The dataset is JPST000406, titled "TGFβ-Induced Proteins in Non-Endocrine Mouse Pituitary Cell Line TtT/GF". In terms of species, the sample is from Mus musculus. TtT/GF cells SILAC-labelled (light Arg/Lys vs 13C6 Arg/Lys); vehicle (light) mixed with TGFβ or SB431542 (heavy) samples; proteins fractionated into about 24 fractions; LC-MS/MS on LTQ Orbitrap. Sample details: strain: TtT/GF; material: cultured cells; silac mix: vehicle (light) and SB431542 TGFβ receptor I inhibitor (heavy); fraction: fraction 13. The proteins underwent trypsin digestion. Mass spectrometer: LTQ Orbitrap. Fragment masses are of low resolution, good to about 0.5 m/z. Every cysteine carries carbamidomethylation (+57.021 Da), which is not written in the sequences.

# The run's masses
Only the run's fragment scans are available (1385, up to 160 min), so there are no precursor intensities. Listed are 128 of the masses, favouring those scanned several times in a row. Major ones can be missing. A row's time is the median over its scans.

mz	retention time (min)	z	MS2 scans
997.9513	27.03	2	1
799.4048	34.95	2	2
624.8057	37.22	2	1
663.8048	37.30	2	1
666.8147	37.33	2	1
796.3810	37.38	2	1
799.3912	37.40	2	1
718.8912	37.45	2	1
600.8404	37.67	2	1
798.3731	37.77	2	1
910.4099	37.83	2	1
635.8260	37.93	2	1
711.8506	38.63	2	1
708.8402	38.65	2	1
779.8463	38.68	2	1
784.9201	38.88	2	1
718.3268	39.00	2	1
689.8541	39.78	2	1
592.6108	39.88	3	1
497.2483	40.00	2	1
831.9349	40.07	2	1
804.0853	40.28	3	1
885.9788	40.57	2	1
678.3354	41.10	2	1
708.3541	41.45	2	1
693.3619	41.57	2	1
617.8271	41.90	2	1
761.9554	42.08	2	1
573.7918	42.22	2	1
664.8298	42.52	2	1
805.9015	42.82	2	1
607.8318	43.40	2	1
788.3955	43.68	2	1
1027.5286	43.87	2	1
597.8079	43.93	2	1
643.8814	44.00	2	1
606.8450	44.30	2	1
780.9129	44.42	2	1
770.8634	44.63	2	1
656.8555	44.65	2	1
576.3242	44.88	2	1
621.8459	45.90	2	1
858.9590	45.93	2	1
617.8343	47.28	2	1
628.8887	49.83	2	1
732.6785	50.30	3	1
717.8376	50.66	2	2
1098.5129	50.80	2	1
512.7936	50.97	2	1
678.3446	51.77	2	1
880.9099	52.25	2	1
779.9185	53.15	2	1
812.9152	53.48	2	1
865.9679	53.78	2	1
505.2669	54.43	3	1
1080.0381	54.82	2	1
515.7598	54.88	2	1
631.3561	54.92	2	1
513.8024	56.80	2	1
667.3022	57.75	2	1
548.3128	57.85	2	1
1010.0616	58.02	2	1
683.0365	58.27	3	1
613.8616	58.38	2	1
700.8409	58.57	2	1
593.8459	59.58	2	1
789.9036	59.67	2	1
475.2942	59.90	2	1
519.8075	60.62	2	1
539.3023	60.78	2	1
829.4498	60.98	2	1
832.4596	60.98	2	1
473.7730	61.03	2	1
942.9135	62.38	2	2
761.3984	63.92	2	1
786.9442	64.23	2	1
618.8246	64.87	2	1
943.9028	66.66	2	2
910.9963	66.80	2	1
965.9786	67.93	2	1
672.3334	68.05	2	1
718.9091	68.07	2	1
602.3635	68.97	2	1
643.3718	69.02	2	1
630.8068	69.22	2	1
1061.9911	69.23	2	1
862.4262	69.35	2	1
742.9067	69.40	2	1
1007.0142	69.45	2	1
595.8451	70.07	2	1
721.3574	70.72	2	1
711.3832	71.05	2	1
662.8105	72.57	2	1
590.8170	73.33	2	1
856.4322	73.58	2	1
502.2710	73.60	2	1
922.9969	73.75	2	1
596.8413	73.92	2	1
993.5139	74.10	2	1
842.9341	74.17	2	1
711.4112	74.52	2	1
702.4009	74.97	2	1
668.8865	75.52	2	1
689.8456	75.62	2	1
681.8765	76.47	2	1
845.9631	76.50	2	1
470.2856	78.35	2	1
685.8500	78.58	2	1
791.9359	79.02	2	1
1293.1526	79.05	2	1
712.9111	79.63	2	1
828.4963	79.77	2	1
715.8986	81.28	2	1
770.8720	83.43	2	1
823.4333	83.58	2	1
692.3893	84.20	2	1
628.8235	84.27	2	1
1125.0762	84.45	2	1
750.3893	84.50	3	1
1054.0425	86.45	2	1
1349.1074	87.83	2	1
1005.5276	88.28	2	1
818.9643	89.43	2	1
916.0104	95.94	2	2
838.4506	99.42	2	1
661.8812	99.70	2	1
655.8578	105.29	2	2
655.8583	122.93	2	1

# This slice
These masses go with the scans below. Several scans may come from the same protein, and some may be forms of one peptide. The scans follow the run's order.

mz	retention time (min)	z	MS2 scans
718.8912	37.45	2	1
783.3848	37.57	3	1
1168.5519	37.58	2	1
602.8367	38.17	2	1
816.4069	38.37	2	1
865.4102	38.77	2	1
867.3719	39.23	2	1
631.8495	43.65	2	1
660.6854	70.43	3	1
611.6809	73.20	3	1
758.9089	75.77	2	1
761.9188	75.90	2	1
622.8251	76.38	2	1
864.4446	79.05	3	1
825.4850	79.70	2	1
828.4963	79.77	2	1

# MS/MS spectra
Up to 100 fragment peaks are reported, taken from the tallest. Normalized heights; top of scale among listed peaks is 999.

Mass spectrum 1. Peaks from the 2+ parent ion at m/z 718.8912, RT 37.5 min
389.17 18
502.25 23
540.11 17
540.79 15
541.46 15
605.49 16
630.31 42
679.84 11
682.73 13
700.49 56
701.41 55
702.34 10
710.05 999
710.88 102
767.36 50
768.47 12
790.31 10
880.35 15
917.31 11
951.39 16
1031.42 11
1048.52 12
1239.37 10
Best match: QVEEALHQLHAR[+6.0201] - 0.99
From: 26S proteasome non-ATPase regulatory subunit 9 (Psmd9, Q9CR00)
Annotated peaks:
389.17 y3
502.25 y4
630.31 y5
710.05 parent-H2O++
767.36 y6
768.47 y6 13C
1048.52 b9

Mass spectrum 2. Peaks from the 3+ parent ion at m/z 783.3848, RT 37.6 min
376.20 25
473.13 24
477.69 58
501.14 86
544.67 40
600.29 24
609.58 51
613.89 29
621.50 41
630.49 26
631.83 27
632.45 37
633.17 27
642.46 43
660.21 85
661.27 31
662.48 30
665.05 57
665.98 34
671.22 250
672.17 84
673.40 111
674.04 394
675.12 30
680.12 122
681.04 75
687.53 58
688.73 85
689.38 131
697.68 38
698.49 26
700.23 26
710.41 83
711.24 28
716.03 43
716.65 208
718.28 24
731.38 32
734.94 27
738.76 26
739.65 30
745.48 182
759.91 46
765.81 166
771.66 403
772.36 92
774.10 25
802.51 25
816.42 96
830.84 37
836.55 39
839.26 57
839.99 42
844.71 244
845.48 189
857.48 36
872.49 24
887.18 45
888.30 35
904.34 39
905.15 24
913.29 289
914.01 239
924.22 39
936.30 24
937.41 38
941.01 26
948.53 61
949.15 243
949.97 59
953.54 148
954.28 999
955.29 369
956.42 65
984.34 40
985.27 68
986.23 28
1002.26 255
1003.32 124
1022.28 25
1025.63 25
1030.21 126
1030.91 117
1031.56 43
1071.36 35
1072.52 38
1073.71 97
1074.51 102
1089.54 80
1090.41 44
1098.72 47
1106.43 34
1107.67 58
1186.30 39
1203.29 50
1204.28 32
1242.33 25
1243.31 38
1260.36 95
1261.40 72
Best match: NSSYAHGGLDSNGK[+6.0201]PADAVYGQK[+6.0201] - 0.99
From: Ras GTPase-activating protein-binding protein 1 (G3bp1, P97855)
Annotated peaks:
501.14 y4
600.29 y5
660.21 b6
661.27 b6 13C
671.22 y6
672.17 y6 13C
674.04 y13++
688.73 b14-H2O++
745.48 y22+++
774.10 b8
816.42 y16++
844.71 y17++
887.18 b9
913.29 y18++
949.15 y19++
954.28 y9
955.29 y9 13C
1002.26 b10
1003.32 b10 13C
1030.21 y20++
1074.51 y21++
1089.54 b22-H2O++ or b11
1203.29 b12
1204.28 b12 13C
1260.36 b13
1261.40 b13 13C

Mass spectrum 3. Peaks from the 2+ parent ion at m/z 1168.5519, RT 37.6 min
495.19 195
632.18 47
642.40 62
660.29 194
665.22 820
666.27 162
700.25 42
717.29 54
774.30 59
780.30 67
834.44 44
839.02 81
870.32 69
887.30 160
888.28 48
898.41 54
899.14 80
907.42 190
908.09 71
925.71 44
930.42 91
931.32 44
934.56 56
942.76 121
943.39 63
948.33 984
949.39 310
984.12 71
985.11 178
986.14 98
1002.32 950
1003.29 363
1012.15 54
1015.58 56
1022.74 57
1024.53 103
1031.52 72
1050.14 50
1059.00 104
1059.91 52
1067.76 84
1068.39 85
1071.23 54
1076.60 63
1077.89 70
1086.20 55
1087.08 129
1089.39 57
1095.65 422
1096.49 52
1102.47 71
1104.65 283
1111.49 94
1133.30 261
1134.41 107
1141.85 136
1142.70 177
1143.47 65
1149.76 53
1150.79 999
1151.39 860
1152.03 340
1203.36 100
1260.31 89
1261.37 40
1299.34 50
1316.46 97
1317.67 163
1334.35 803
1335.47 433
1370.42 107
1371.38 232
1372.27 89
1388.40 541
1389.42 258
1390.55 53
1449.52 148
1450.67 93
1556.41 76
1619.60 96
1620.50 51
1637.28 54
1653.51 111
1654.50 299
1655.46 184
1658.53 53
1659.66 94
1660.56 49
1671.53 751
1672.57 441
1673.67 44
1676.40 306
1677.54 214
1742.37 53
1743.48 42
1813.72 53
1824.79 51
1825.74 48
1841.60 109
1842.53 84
Against scan 2, this peptide measures about 12.04 Da lighter. Shared peaks include that scan's b6, b8, b9, b10, b12 and b13. Shifted by that mass, divided by the ion's charge: that scan's y17++ to 839.02, y18++ to 907.42, y19++ to 942.76, y20++ to 1024.53.
Best match: NSSYAHGGLDSNGKPADAVYGQK - 0.99
From: Ras GTPase-activating protein-binding protein 1 (G3bp1, P97855)
Annotated peaks:
495.19 y4
632.18 a6
660.29 b6
665.22 y6
666.27 y6 13C
700.25 b7-NH3
717.29 b7
774.30 b8
780.30 y7
839.02 y17++
870.32 b9-NH3
887.30 b9
888.28 b9 13C
907.42 y18++
930.42 y9-H2O
942.76 y19++
948.33 y9
949.39 y9 13C
984.12 b10-H2O
985.11 b10-NH3
986.14 b10-NH3 13C
1002.32 b10
1003.29 b10 13C
1024.53 y20++
1059.00 y21-H2O++
1067.76 y21++
1071.23 b11-H2O
1076.60 y10
1089.39 b11
1095.65 b22++
1111.49 y22++
1133.30 y11
1134.41 y11 13C
1203.36 b12
1260.31 b13
1261.37 b13 13C
1316.46 y13-H2O
1334.35 y13
1335.47 y13 13C
1370.42 b14-H2O
1371.38 b14-NH3
1372.27 b14-NH3 13C
1388.40 b14
1389.42 b14 13C
1449.52 y14
1450.67 y14 13C
1556.41 b16
1619.60 y16
1620.50 y16 13C
1653.51 b17-H2O
1654.50 b17-NH3
1655.46 b17-NH3 13C
1658.53 y17-H2O
1659.66 y17-NH3
1660.56 y17-NH3 13C
1671.53 b17
1672.57 b17 13C
1676.40 y17
1677.54 y17 13C
1824.79 b19-NH3
1825.74 b19-NH3 13C
1841.60 b19
1842.53 b19 13C

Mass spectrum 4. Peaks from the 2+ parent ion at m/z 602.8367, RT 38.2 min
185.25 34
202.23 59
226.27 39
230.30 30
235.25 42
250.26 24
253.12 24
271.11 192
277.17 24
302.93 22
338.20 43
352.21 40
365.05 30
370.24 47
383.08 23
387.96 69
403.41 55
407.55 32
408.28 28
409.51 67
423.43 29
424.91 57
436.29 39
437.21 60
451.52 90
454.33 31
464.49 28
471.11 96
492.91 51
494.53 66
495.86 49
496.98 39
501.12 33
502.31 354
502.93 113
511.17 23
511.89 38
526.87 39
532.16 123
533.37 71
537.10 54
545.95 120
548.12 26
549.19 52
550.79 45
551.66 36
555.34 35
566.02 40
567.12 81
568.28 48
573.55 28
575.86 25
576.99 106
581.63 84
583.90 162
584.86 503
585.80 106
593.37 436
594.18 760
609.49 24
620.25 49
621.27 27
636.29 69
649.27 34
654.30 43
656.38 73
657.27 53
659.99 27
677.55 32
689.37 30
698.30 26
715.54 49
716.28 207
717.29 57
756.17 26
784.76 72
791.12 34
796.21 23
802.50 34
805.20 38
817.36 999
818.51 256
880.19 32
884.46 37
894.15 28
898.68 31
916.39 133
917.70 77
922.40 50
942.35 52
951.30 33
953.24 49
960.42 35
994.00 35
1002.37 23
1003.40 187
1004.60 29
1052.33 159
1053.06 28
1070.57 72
Best match: NSSVTLAEHLK[+6.0201] - 0.99
From: Uveal autoantigen with coiled-coil domains and ankyrin repeats (Uaca, Q8CGB3)
Annotated peaks:
271.11 b3-H2O
387.96 b4
471.11 b5-H2O
502.31 y9++
532.16 y4
545.95 y10++
594.18 parent-H2O++
698.30 y6-H2O
716.28 y6
717.29 y6 13C
817.36 y7
818.51 y7 13C
916.39 y8
1003.40 y9
1004.60 y9 13C
1052.33 b10

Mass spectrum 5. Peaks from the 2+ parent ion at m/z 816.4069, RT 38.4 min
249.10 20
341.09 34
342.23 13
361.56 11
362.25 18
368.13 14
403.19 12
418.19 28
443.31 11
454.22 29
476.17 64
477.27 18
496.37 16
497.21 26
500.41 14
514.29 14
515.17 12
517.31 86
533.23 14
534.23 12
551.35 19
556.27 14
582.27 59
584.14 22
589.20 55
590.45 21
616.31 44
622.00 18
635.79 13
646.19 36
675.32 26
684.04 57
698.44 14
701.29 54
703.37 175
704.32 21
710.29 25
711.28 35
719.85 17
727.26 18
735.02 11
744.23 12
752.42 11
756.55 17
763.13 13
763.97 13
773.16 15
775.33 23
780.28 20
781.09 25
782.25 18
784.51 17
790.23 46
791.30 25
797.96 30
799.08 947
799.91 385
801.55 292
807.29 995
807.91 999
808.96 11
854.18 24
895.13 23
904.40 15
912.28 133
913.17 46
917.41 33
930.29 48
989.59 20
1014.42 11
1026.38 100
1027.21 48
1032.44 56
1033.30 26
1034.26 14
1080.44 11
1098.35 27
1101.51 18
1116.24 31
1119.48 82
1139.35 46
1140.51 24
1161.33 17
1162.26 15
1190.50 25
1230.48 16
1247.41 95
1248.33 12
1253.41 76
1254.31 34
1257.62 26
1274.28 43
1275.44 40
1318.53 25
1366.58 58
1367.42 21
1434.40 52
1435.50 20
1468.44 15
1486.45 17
Best match: QHLNLNNSEQLCR[+6.0201] - 0.99
From: Phosphatidylserine lipase ABHD16A (Abhd16a, Q9Z1Q2)
Annotated peaks:
341.09 y2
454.22 y3
476.17 b4-NH3
477.27 b4-NH3 13C
582.27 y4
589.20 b5-NH3
703.37 b6-NH3
704.32 b6-NH3 13C
711.28 y5
780.28 y6-H2O
807.29 parent-H2O++
912.28 y7
913.17 y7 13C
1026.38 y8
1027.21 y8 13C
1032.44 b9-H2O
1139.35 y9
1140.51 y9 13C
1253.41 y10
1254.31 y10 13C
1366.58 y11
1367.42 y11 13C
1434.40 b12-NH3
1435.50 b12-NH3 13C

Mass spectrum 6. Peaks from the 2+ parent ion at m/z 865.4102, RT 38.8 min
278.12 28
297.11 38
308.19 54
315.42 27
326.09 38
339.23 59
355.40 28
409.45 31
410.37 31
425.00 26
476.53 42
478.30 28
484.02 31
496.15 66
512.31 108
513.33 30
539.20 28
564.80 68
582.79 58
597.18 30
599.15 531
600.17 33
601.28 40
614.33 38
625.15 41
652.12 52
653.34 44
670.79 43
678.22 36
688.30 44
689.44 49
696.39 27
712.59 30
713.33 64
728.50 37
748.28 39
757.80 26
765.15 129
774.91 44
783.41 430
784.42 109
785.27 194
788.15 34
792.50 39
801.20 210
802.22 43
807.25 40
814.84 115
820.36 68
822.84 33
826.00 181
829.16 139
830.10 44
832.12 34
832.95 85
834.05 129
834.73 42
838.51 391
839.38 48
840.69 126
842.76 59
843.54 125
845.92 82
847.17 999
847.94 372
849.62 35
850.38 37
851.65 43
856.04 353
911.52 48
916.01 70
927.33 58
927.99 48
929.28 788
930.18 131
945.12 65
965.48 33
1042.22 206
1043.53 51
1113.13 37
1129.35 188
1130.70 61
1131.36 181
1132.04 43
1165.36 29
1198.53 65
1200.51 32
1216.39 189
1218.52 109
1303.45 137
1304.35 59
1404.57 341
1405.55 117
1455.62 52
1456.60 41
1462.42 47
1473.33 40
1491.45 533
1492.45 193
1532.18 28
Best match: THSTSSSIGSGESPFSR[+6.0201] - 0.99
From: Protein NDRG3 (Ndrg3, Q9QYF9)
Annotated peaks:
326.09 b3
496.15 b5-H2O
512.31 y4
513.33 y4 13C
599.15 y5
600.17 y5 13C
652.12 y13++
785.27 y7
801.20 b8
802.22 b8 13C
814.84 y16++
856.04 parent-H2O++
927.33 b10-H2O
929.28 y9
930.18 y9 13C
1042.22 y10
1129.35 y11
1131.36 b12
1216.39 y12
1218.52 b13
1303.45 y13
1304.35 y13 13C
1404.57 y14
1405.55 y14 13C
1462.42 b15
1491.45 y15
1492.45 y15 13C

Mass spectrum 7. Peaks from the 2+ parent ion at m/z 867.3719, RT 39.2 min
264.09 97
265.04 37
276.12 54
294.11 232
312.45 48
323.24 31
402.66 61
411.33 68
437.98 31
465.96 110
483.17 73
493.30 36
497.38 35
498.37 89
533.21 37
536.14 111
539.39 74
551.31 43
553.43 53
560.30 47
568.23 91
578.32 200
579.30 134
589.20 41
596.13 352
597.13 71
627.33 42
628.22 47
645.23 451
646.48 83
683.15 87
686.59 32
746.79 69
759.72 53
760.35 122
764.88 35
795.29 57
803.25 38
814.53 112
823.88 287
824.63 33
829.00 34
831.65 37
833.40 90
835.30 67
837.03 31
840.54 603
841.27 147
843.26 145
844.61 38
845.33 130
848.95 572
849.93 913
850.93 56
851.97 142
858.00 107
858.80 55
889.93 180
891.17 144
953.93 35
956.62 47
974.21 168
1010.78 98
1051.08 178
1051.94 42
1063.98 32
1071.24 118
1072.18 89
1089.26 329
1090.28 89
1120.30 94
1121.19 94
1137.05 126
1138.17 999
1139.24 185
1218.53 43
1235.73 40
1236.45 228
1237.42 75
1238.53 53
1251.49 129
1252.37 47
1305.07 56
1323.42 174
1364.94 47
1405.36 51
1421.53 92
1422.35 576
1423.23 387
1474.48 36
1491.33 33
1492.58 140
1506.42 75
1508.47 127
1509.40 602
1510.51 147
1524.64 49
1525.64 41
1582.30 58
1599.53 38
Best match: SHSGNISCMDFSSNGK[+6.0201] - 0.99
From: Transducin beta-like protein 2 (Tbl2, Q9R099)
Annotated peaks:
294.11 b3-H2O
465.96 b5-NH3
483.17 b5
568.23 a6
596.13 b6
597.13 b6 13C
628.22 y6-NH3
645.23 y6
683.15 b7
760.35 y7
823.88 y15++
843.26 b8
858.00 parent-H2O++
974.21 b9
1051.08 y9
1051.94 y9 13C
1071.24 b10-H2O
1072.18 b10-H2O 13C
1089.26 b10
1090.28 b10 13C
1120.30 y10-H2O
1121.19 y10-NH3
1138.17 y10
1139.24 y10 13C
1236.45 b11
1237.42 b11 13C
1251.49 y11
1252.37 y11 13C
1323.42 b12
1405.36 y13-NH3
1422.35 y13
1423.23 y13 13C
1506.42 b14-H2O
1509.40 y14
1510.51 y14 13C

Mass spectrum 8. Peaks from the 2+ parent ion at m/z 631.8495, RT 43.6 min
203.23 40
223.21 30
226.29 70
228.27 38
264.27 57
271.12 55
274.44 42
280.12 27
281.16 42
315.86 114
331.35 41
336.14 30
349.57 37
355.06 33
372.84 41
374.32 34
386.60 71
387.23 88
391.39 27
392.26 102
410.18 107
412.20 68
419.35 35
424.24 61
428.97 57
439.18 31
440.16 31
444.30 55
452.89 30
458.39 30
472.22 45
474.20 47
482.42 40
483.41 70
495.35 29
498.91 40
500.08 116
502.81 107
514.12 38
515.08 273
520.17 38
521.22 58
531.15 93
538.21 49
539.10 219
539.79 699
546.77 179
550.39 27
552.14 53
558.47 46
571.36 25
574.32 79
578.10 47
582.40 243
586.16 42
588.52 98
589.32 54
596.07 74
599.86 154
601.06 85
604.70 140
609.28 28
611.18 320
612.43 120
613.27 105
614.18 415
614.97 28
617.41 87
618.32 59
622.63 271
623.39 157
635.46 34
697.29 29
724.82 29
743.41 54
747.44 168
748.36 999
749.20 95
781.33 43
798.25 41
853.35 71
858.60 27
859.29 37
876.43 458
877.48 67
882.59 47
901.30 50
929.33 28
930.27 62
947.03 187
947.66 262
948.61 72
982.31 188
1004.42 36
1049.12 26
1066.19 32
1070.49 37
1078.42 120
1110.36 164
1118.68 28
Best match: AIMAQLPQEQK[+6.0201] - 0.99
From: Catenin alpha-1 (Ctnna1, P26231)
Annotated peaks:
281.16 y2
315.86 b3
387.23 b4
410.18 y3
515.08 b5
520.17 y4-H2O
538.21 y4
539.79 y9++
611.18 b6-NH3
622.63 parent-H2O++
748.36 y6
749.20 y6 13C
853.35 b8
859.29 y7-NH3
876.43 y7
877.48 y7 13C
929.33 y8-H2O
982.31 b9
1078.42 y9
1110.36 b10

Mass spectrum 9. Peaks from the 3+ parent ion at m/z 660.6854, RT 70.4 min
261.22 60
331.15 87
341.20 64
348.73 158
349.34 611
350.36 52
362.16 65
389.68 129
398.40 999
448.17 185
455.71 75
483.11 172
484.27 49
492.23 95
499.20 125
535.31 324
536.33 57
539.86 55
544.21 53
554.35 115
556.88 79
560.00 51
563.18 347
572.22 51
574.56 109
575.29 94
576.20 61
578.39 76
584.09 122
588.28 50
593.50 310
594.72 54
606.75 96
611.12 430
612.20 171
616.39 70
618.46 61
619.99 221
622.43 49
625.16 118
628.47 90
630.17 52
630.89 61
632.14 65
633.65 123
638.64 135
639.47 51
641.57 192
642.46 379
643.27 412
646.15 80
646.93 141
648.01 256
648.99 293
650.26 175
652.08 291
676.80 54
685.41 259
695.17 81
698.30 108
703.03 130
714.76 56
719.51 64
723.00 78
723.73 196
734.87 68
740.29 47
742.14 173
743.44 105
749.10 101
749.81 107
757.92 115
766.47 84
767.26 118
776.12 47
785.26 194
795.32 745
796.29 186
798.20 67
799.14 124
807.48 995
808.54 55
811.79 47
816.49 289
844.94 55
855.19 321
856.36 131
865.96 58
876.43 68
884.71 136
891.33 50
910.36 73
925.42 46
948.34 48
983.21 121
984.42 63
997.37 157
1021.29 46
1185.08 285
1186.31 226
Best match: LVQAAQMLQSDPYSVPAR[+6.0201] - 0.99
From: Vinculin (Vcl, Q64727)
Annotated peaks:
331.15 y3-H2O
341.20 b3
349.34 y3
350.36 y3 13C
398.40 y7++
448.17 y4
483.11 b5
484.27 b5 13C
492.23 b9++
499.20 y9++
535.31 y5
536.33 y5 13C
563.18 y10++
593.50 b11++
611.12 b6
612.20 b6 13C
619.99 y11++
685.41 y12++
698.30 y6
723.73 b13++
742.14 b7
749.81 y13++
757.92 b14-H2O++
767.26 b14++
785.26 y14++
795.32 y7
796.29 y7 13C
807.48 b15-H2O++
816.49 b15++
855.19 b8
856.36 b8 13C
884.71 y16++
910.36 y8
997.37 y9

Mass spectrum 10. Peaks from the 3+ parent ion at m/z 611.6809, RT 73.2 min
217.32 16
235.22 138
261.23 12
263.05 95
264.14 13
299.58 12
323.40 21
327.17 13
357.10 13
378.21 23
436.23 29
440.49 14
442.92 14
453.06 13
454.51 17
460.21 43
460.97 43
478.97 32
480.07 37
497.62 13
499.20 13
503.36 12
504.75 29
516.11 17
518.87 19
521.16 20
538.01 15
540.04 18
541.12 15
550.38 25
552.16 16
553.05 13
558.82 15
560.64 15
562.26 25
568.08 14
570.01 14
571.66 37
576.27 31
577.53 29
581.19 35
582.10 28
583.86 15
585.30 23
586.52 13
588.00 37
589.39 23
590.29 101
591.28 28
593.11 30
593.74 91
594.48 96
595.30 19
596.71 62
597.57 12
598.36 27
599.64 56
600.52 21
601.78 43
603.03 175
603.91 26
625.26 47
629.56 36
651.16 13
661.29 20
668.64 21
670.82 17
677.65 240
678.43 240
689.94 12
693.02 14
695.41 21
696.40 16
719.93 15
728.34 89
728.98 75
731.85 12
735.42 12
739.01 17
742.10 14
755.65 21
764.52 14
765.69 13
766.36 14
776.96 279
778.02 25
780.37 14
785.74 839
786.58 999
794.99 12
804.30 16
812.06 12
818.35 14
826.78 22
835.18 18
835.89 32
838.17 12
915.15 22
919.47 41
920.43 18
Best match: YVDTPFGK[+6.0201]PSDALILGK[+6.0201] - 0.99
From: S-methyl-5'-thioadenosine phosphorylase (Mtap, Q9CQ65)
Annotated peaks:
235.22 a2
263.05 b2
378.21 b3
436.23 y4
576.27 b5
629.56 y12++
677.65 y13++
728.34 y14++
776.96 y15-H2O++
785.74 y15++
919.47 y9
920.43 y9 13C

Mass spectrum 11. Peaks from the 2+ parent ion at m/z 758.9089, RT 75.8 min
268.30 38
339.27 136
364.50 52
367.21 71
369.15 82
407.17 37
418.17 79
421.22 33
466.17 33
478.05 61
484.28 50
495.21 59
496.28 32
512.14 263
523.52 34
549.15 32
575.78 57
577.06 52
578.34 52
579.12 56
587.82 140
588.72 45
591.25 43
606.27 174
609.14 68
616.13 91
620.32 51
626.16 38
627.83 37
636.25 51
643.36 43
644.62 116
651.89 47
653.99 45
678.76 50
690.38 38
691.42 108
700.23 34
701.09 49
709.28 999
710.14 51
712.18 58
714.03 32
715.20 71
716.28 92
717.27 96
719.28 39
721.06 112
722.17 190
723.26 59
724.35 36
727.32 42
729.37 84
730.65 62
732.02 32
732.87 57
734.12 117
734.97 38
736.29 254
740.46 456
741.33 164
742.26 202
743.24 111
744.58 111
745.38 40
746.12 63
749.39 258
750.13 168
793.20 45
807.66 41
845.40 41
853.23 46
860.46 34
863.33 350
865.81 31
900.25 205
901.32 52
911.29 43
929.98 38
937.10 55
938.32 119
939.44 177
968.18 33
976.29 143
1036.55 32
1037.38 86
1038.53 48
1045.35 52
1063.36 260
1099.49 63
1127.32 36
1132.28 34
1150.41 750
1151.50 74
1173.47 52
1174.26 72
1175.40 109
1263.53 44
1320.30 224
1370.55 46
Best match: VPGISSIEQGMTGLK - 0.99
From: YTH domain-containing family protein 3 (Ythdf3, Q8BYK6)
Annotated peaks:
339.27 a4
367.21 b4
418.17 y4
549.15 y5
606.27 y6
636.25 b7-H2O
709.28 y14++
716.28 y7-H2O
717.27 y7-NH3
734.12 y7
734.97 y7 13C
863.33 y8
911.29 b9
976.29 y9
1045.35 y10-H2O
1063.36 y10
1099.49 b11
1150.41 y11
1151.50 y11 13C
1263.53 y12
1320.30 y13
1370.55 b14

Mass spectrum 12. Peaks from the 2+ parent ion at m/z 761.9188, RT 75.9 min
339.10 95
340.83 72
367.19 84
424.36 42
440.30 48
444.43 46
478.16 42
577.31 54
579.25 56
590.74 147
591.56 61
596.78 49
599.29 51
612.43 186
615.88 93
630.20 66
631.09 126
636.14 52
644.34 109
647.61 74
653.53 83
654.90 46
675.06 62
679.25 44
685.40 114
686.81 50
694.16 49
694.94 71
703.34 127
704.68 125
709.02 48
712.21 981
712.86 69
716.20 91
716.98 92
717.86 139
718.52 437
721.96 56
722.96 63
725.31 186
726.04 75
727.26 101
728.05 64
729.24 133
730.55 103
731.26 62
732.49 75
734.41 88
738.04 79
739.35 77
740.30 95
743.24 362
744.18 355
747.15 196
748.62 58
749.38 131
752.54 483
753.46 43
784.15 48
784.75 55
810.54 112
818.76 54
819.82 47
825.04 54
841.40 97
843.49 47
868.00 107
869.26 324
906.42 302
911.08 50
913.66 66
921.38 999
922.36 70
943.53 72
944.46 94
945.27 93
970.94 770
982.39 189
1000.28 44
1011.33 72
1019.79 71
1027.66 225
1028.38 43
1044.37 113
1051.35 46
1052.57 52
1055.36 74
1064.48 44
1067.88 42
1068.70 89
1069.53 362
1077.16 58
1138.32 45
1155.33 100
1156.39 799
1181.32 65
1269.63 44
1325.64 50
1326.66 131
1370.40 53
Against scan 11, the neutral mass is about 6.02 Da heavier. Recurring here: scan 11's b4. Moved by the same mass: that scan's y4 to 424.36, y6 to 612.43, y7 to 740.30, y8 to 869.26, y9 to 982.39.
Best match: VPGISSIEQGMTGLK[+6.0201] - 0.99
From: YTH domain-containing family protein 3 (Ythdf3, Q8BYK6)
Annotated peaks:
339.10 a4
367.19 b4
424.36 y4
612.43 y6
712.21 y14++
740.30 y7
752.54 parent-H2O++
869.26 y8
982.39 y9
1069.53 y10
1156.39 y11
1269.63 y12
1326.66 y13

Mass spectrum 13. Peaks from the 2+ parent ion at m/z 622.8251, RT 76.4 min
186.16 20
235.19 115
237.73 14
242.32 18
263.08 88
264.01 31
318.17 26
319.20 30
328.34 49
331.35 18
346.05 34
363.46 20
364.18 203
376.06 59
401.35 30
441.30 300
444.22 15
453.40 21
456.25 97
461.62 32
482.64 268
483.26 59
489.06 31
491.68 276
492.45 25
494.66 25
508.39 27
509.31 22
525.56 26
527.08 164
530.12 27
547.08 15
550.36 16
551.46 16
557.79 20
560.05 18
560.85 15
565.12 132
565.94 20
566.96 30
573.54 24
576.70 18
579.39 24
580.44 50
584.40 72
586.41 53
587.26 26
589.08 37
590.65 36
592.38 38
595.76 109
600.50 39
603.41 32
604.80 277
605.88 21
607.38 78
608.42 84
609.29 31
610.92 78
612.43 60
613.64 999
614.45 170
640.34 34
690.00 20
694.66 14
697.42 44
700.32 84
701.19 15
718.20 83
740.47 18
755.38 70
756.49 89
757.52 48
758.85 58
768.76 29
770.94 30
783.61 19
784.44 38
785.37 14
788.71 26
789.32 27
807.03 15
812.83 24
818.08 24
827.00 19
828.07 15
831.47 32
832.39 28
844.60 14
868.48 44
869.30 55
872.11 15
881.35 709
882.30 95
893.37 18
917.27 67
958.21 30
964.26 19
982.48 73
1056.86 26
Best match: DFTPSGIAGAFR[+6.0201] - 0.99
From: ATP synthase F(0) complex subunit f, mitochondrial (Atp5mf, P56135)
Annotated peaks:
235.19 a2
263.08 b2
346.05 b3-H2O
364.18 b3
441.30 y9++
456.25 y4
482.64 y10-H2O++
491.68 y10++
527.08 y5
530.12 b5-H2O
565.12 y11++
613.64 parent-H2O++
640.34 y6
697.42 y7
700.32 b7-H2O
701.19 b7-H2O 13C
718.20 b7
784.44 y8
785.37 y8 13C
789.32 b8
881.35 y9
882.30 y9 13C
917.27 b10
982.48 y10

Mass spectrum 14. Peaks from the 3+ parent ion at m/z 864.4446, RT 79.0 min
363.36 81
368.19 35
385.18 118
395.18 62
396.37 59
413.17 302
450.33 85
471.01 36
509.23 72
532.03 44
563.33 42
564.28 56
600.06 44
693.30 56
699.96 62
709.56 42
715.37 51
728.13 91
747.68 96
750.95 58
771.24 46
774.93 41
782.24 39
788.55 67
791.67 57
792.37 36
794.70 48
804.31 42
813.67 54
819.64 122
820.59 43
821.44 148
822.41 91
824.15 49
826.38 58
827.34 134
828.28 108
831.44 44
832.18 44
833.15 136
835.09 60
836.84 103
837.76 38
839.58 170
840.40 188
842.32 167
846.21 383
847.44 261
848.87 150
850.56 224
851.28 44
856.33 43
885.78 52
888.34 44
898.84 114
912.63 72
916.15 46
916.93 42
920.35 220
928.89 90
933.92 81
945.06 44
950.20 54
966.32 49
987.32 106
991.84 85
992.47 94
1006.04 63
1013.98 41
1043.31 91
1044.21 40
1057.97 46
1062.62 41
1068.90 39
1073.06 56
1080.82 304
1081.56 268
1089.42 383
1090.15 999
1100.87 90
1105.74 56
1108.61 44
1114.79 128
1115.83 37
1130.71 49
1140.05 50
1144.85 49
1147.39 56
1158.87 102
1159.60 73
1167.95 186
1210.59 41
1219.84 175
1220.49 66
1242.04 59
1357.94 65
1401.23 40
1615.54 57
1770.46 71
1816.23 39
Best match: AGGAGVPAFYTSTGYGTLVQEGGSPIK[+6.0201] - 0.99
From: Succinyl-CoA:3-ketoacid coenzyme A transferase 1, mitochondrial (Oxct1, Q9D0K2)
Annotated peaks:
363.36 y3
385.18 a6
395.18 b6-H2O
413.17 b6
450.33 y4
563.33 b8-H2O
564.28 y6
693.30 y7
728.13 b9
821.44 y8
822.41 y8 13C
827.34 b18-H2O++
836.84 b18++
920.35 y9
992.47 b11
1043.31 b22++
1090.15 y21++
1114.79 b24++
1167.95 y23++

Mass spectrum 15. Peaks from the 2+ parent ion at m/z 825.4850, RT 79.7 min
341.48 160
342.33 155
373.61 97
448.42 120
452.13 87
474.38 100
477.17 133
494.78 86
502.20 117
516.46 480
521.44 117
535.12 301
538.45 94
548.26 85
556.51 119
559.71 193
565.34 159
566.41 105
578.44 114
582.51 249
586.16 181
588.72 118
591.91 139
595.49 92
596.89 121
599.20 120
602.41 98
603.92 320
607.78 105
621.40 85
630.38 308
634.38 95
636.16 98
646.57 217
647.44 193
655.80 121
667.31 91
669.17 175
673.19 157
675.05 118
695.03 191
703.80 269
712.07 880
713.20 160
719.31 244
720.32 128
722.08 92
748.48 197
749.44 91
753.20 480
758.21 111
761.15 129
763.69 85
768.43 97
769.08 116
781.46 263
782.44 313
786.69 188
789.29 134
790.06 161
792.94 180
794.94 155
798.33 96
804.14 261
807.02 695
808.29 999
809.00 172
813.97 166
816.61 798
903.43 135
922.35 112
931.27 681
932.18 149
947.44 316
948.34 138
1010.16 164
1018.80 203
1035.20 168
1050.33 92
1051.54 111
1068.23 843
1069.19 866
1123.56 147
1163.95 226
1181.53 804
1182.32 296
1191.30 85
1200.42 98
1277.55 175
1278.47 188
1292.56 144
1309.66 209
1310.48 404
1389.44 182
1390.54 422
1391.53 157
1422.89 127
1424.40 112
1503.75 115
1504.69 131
Best match: NILQLHDLTTGALLK - 0.99
From: Prolyl endopeptidase (Prep, Q9QUR6)
Annotated peaks:
452.13 b4-NH3
535.12 y10++
565.34 b5-NH3
602.41 y6
603.92 b11++
712.07 y13++
719.31 b6
720.32 b6 13C
768.43 y14++
931.27 y9
932.18 y9 13C
947.44 b8
948.34 b8 13C
1068.23 y10
1181.53 y11
1277.55 b12
1309.66 y12
1390.54 b13
1391.53 b13 13C
1422.89 y13
1503.75 b14
1504.69 b14 13C

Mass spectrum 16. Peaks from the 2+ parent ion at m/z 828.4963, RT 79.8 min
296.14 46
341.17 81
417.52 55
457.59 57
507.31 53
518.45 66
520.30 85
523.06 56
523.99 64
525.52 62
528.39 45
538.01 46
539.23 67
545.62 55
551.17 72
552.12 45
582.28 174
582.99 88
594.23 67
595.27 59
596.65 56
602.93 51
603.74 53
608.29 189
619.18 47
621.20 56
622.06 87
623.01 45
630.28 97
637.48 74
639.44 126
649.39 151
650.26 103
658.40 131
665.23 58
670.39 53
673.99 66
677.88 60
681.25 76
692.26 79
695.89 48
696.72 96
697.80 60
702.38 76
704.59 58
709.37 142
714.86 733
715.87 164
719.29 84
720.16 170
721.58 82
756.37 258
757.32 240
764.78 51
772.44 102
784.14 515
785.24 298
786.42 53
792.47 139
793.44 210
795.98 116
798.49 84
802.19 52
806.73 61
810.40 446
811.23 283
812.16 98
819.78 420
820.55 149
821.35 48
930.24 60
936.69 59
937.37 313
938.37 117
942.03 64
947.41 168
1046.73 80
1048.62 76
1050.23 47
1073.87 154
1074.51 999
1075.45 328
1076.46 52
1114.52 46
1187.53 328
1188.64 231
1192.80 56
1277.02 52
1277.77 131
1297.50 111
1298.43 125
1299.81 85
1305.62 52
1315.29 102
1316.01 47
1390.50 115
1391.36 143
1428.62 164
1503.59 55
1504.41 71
Against scan 15, this peptide measures about 6.02 Da heavier. The peaks in common include scan 15's b6 and b8. Shifted by that mass: scan 15's y6 to 608.29, y9 to 937.37, y10 to 1074.51, y11 to 1187.53, y13 to 1428.62.
Best match: NILQLHDLTTGALLK[+6.0201] - 0.99
From: Prolyl endopeptidase (Prep, Q9QUR6)
Annotated peaks:
341.17 b3
507.31 y5
582.28 b5
594.23 y11++
608.29 y6
639.44 b12++
649.39 y12-H2O++
658.40 y12++
692.26 y7-NH3
702.38 b6-NH3
709.37 y7
714.86 y13++
719.29 b6
819.78 parent-H2O++
937.37 y9
938.37 y9 13C
947.41 b8
1048.62 b9
1074.51 y10
1075.45 y10 13C
1187.53 y11
1188.64 y11 13C
1428.62 y13

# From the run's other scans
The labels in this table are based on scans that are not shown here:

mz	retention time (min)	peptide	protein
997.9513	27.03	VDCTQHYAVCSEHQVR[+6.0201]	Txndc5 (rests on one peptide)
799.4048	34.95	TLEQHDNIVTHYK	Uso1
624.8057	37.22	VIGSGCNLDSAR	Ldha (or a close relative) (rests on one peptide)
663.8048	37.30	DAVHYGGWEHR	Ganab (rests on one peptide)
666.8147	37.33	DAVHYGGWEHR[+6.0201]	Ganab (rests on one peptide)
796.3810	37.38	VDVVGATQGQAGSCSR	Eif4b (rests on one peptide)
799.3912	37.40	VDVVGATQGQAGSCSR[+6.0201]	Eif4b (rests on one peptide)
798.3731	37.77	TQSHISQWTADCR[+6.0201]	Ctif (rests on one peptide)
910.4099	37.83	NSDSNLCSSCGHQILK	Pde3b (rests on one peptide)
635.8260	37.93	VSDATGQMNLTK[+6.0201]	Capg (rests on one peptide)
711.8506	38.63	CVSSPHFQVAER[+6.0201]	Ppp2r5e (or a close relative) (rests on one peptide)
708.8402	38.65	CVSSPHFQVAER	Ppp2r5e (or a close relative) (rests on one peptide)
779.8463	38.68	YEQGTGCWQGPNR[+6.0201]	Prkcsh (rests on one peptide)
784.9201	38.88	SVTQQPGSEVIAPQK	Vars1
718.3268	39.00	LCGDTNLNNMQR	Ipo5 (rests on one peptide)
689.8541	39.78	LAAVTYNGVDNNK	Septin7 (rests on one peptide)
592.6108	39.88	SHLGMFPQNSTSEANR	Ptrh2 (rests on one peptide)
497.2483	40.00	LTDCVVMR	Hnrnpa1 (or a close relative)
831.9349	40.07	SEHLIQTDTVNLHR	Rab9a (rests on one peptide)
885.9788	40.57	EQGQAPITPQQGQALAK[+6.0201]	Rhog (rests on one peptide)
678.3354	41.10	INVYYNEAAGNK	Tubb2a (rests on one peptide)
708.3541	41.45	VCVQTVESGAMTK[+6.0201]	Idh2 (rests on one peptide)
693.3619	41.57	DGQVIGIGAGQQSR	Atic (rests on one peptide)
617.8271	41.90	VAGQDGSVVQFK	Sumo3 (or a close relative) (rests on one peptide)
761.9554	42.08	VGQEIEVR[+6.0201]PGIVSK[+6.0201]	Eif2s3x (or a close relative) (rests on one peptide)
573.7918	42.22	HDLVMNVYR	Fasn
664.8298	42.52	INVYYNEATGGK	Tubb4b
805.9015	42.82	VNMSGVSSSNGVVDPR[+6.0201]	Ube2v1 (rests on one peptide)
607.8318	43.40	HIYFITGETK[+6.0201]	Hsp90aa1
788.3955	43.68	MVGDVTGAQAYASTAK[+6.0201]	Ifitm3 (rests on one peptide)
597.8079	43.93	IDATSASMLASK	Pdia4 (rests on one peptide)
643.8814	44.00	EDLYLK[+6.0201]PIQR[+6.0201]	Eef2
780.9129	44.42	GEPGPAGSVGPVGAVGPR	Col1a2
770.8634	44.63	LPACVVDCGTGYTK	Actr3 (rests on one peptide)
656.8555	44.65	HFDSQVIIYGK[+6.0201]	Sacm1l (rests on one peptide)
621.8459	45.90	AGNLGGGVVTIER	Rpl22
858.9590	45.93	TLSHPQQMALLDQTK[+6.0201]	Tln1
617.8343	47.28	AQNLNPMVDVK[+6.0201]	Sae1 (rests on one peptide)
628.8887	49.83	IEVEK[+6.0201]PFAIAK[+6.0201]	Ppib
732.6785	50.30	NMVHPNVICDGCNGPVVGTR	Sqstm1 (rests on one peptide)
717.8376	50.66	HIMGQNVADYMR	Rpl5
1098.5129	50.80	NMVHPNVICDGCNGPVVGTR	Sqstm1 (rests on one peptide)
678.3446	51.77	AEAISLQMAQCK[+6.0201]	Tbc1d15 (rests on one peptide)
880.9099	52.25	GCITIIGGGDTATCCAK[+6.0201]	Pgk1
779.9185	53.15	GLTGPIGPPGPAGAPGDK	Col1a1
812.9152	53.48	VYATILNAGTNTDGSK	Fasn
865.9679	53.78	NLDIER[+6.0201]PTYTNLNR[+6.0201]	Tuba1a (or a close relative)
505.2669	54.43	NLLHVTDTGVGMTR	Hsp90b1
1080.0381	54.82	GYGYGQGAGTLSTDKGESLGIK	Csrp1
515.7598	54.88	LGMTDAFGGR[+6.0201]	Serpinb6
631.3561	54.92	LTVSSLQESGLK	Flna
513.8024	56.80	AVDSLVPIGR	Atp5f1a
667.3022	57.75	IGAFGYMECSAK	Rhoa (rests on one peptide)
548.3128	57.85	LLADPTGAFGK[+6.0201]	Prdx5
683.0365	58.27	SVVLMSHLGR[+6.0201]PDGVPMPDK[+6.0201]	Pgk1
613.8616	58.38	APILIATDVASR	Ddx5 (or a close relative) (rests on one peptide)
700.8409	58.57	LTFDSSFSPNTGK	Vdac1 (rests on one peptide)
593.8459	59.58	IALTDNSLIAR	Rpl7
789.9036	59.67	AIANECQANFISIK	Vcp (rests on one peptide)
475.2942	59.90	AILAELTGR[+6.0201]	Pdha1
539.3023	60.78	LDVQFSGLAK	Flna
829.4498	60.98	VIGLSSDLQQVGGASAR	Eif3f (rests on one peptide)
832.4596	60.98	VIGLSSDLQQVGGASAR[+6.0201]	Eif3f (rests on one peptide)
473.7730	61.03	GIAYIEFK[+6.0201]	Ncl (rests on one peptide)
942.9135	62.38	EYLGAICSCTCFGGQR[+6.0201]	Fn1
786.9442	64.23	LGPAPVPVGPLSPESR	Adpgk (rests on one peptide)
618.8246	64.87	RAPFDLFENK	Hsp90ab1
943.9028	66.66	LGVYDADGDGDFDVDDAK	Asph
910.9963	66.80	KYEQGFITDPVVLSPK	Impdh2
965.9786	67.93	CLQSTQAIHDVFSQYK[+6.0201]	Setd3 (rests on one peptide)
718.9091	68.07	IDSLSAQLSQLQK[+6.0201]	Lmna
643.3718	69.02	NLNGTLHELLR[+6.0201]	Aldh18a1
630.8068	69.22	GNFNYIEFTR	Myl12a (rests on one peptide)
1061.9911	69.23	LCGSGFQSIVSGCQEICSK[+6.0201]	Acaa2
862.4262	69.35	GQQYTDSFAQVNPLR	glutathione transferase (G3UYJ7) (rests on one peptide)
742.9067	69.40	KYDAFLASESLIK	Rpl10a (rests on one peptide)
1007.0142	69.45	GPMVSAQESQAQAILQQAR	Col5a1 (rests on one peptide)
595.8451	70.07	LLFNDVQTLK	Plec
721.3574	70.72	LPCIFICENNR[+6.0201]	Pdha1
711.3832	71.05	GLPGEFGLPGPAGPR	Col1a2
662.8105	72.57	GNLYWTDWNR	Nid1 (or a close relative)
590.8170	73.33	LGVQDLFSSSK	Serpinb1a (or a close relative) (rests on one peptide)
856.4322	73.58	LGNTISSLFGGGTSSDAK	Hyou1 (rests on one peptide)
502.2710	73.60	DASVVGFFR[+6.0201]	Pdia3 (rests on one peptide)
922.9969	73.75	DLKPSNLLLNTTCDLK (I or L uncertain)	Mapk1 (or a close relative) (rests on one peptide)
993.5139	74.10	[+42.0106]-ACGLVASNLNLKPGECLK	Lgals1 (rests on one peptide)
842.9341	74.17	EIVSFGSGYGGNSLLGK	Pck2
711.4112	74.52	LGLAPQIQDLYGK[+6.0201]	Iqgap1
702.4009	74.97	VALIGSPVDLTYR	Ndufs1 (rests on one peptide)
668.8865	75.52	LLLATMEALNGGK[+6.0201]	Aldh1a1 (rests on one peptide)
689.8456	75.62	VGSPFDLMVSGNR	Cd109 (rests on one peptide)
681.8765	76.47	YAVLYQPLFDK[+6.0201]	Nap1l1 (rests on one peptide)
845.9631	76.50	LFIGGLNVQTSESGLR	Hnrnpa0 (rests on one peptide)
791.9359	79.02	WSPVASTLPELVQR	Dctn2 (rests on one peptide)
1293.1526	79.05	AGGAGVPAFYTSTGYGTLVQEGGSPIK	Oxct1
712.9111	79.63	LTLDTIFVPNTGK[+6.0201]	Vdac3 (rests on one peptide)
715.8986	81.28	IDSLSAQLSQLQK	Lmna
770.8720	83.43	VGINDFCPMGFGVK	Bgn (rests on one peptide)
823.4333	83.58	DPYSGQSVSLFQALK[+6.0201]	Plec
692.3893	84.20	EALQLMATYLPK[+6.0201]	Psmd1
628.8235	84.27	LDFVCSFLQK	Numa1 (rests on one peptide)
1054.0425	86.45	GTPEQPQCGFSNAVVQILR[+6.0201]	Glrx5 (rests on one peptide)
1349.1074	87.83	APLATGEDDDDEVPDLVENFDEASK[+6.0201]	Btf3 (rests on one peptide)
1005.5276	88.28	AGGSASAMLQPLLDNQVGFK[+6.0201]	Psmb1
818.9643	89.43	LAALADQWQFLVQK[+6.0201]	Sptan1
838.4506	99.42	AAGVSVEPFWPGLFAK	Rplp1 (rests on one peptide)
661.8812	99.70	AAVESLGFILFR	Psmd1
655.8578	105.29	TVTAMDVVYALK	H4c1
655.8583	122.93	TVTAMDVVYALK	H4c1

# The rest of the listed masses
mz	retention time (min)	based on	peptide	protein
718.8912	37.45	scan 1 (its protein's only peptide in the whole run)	QVEEALHQLHAR[+6.0201]	Psmd9 (rests on one peptide)
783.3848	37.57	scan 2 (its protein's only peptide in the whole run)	NSSYAHGGLDSNGK[+6.0201]PADAVYGQK[+6.0201]	G3bp1 (rests on one peptide)
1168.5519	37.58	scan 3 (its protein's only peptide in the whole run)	NSSYAHGGLDSNGKPADAVYGQK	G3bp1 (rests on one peptide)
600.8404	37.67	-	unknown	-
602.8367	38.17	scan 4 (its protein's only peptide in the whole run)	NSSVTLAEHLK[+6.0201]	Uaca (rests on one peptide)
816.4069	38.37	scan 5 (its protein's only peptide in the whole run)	QHLNLNNSEQLCR[+6.0201]	Abhd16a (rests on one peptide)
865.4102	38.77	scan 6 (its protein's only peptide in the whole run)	THSTSSSIGSGESPFSR[+6.0201]	Ndrg3 (rests on one peptide)
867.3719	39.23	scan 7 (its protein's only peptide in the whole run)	SHSGNISCMDFSSNGK[+6.0201]	Tbl2 (rests on one peptide)
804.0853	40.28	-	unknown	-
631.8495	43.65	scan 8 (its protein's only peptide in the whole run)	AIMAQLPQEQK[+6.0201]	Ctnna1 (rests on one peptide)
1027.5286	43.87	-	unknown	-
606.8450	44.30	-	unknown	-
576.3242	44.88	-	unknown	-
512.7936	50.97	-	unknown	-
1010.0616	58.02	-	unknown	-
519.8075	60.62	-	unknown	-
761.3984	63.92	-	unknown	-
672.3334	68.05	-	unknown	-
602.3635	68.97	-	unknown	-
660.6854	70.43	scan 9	LVQAAQMLQSDPYSVPAR[+6.0201]	Vcl
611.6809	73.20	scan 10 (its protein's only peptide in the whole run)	YVDTPFGK[+6.0201]PSDALILGK[+6.0201]	Mtap (rests on one peptide)
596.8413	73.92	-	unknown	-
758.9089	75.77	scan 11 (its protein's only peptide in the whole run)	VPGISSIEQGMTGLK	Ythdf3 (rests on one peptide)
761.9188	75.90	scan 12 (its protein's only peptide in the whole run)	VPGISSIEQGMTGLK[+6.0201]	Ythdf3 (rests on one peptide)
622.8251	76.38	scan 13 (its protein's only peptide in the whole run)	DFTPSGIAGAFR[+6.0201]	Atp5mf (rests on one peptide)
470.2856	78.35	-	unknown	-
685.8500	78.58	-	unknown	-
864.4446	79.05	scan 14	AGGAGVPAFYTSTGYGTLVQEGGSPIK[+6.0201]	Oxct1
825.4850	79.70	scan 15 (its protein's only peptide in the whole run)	NILQLHDLTTGALLK	Prep (rests on one peptide)
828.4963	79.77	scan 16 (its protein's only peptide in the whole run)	NILQLHDLTTGALLK[+6.0201]	Prep (rests on one peptide)
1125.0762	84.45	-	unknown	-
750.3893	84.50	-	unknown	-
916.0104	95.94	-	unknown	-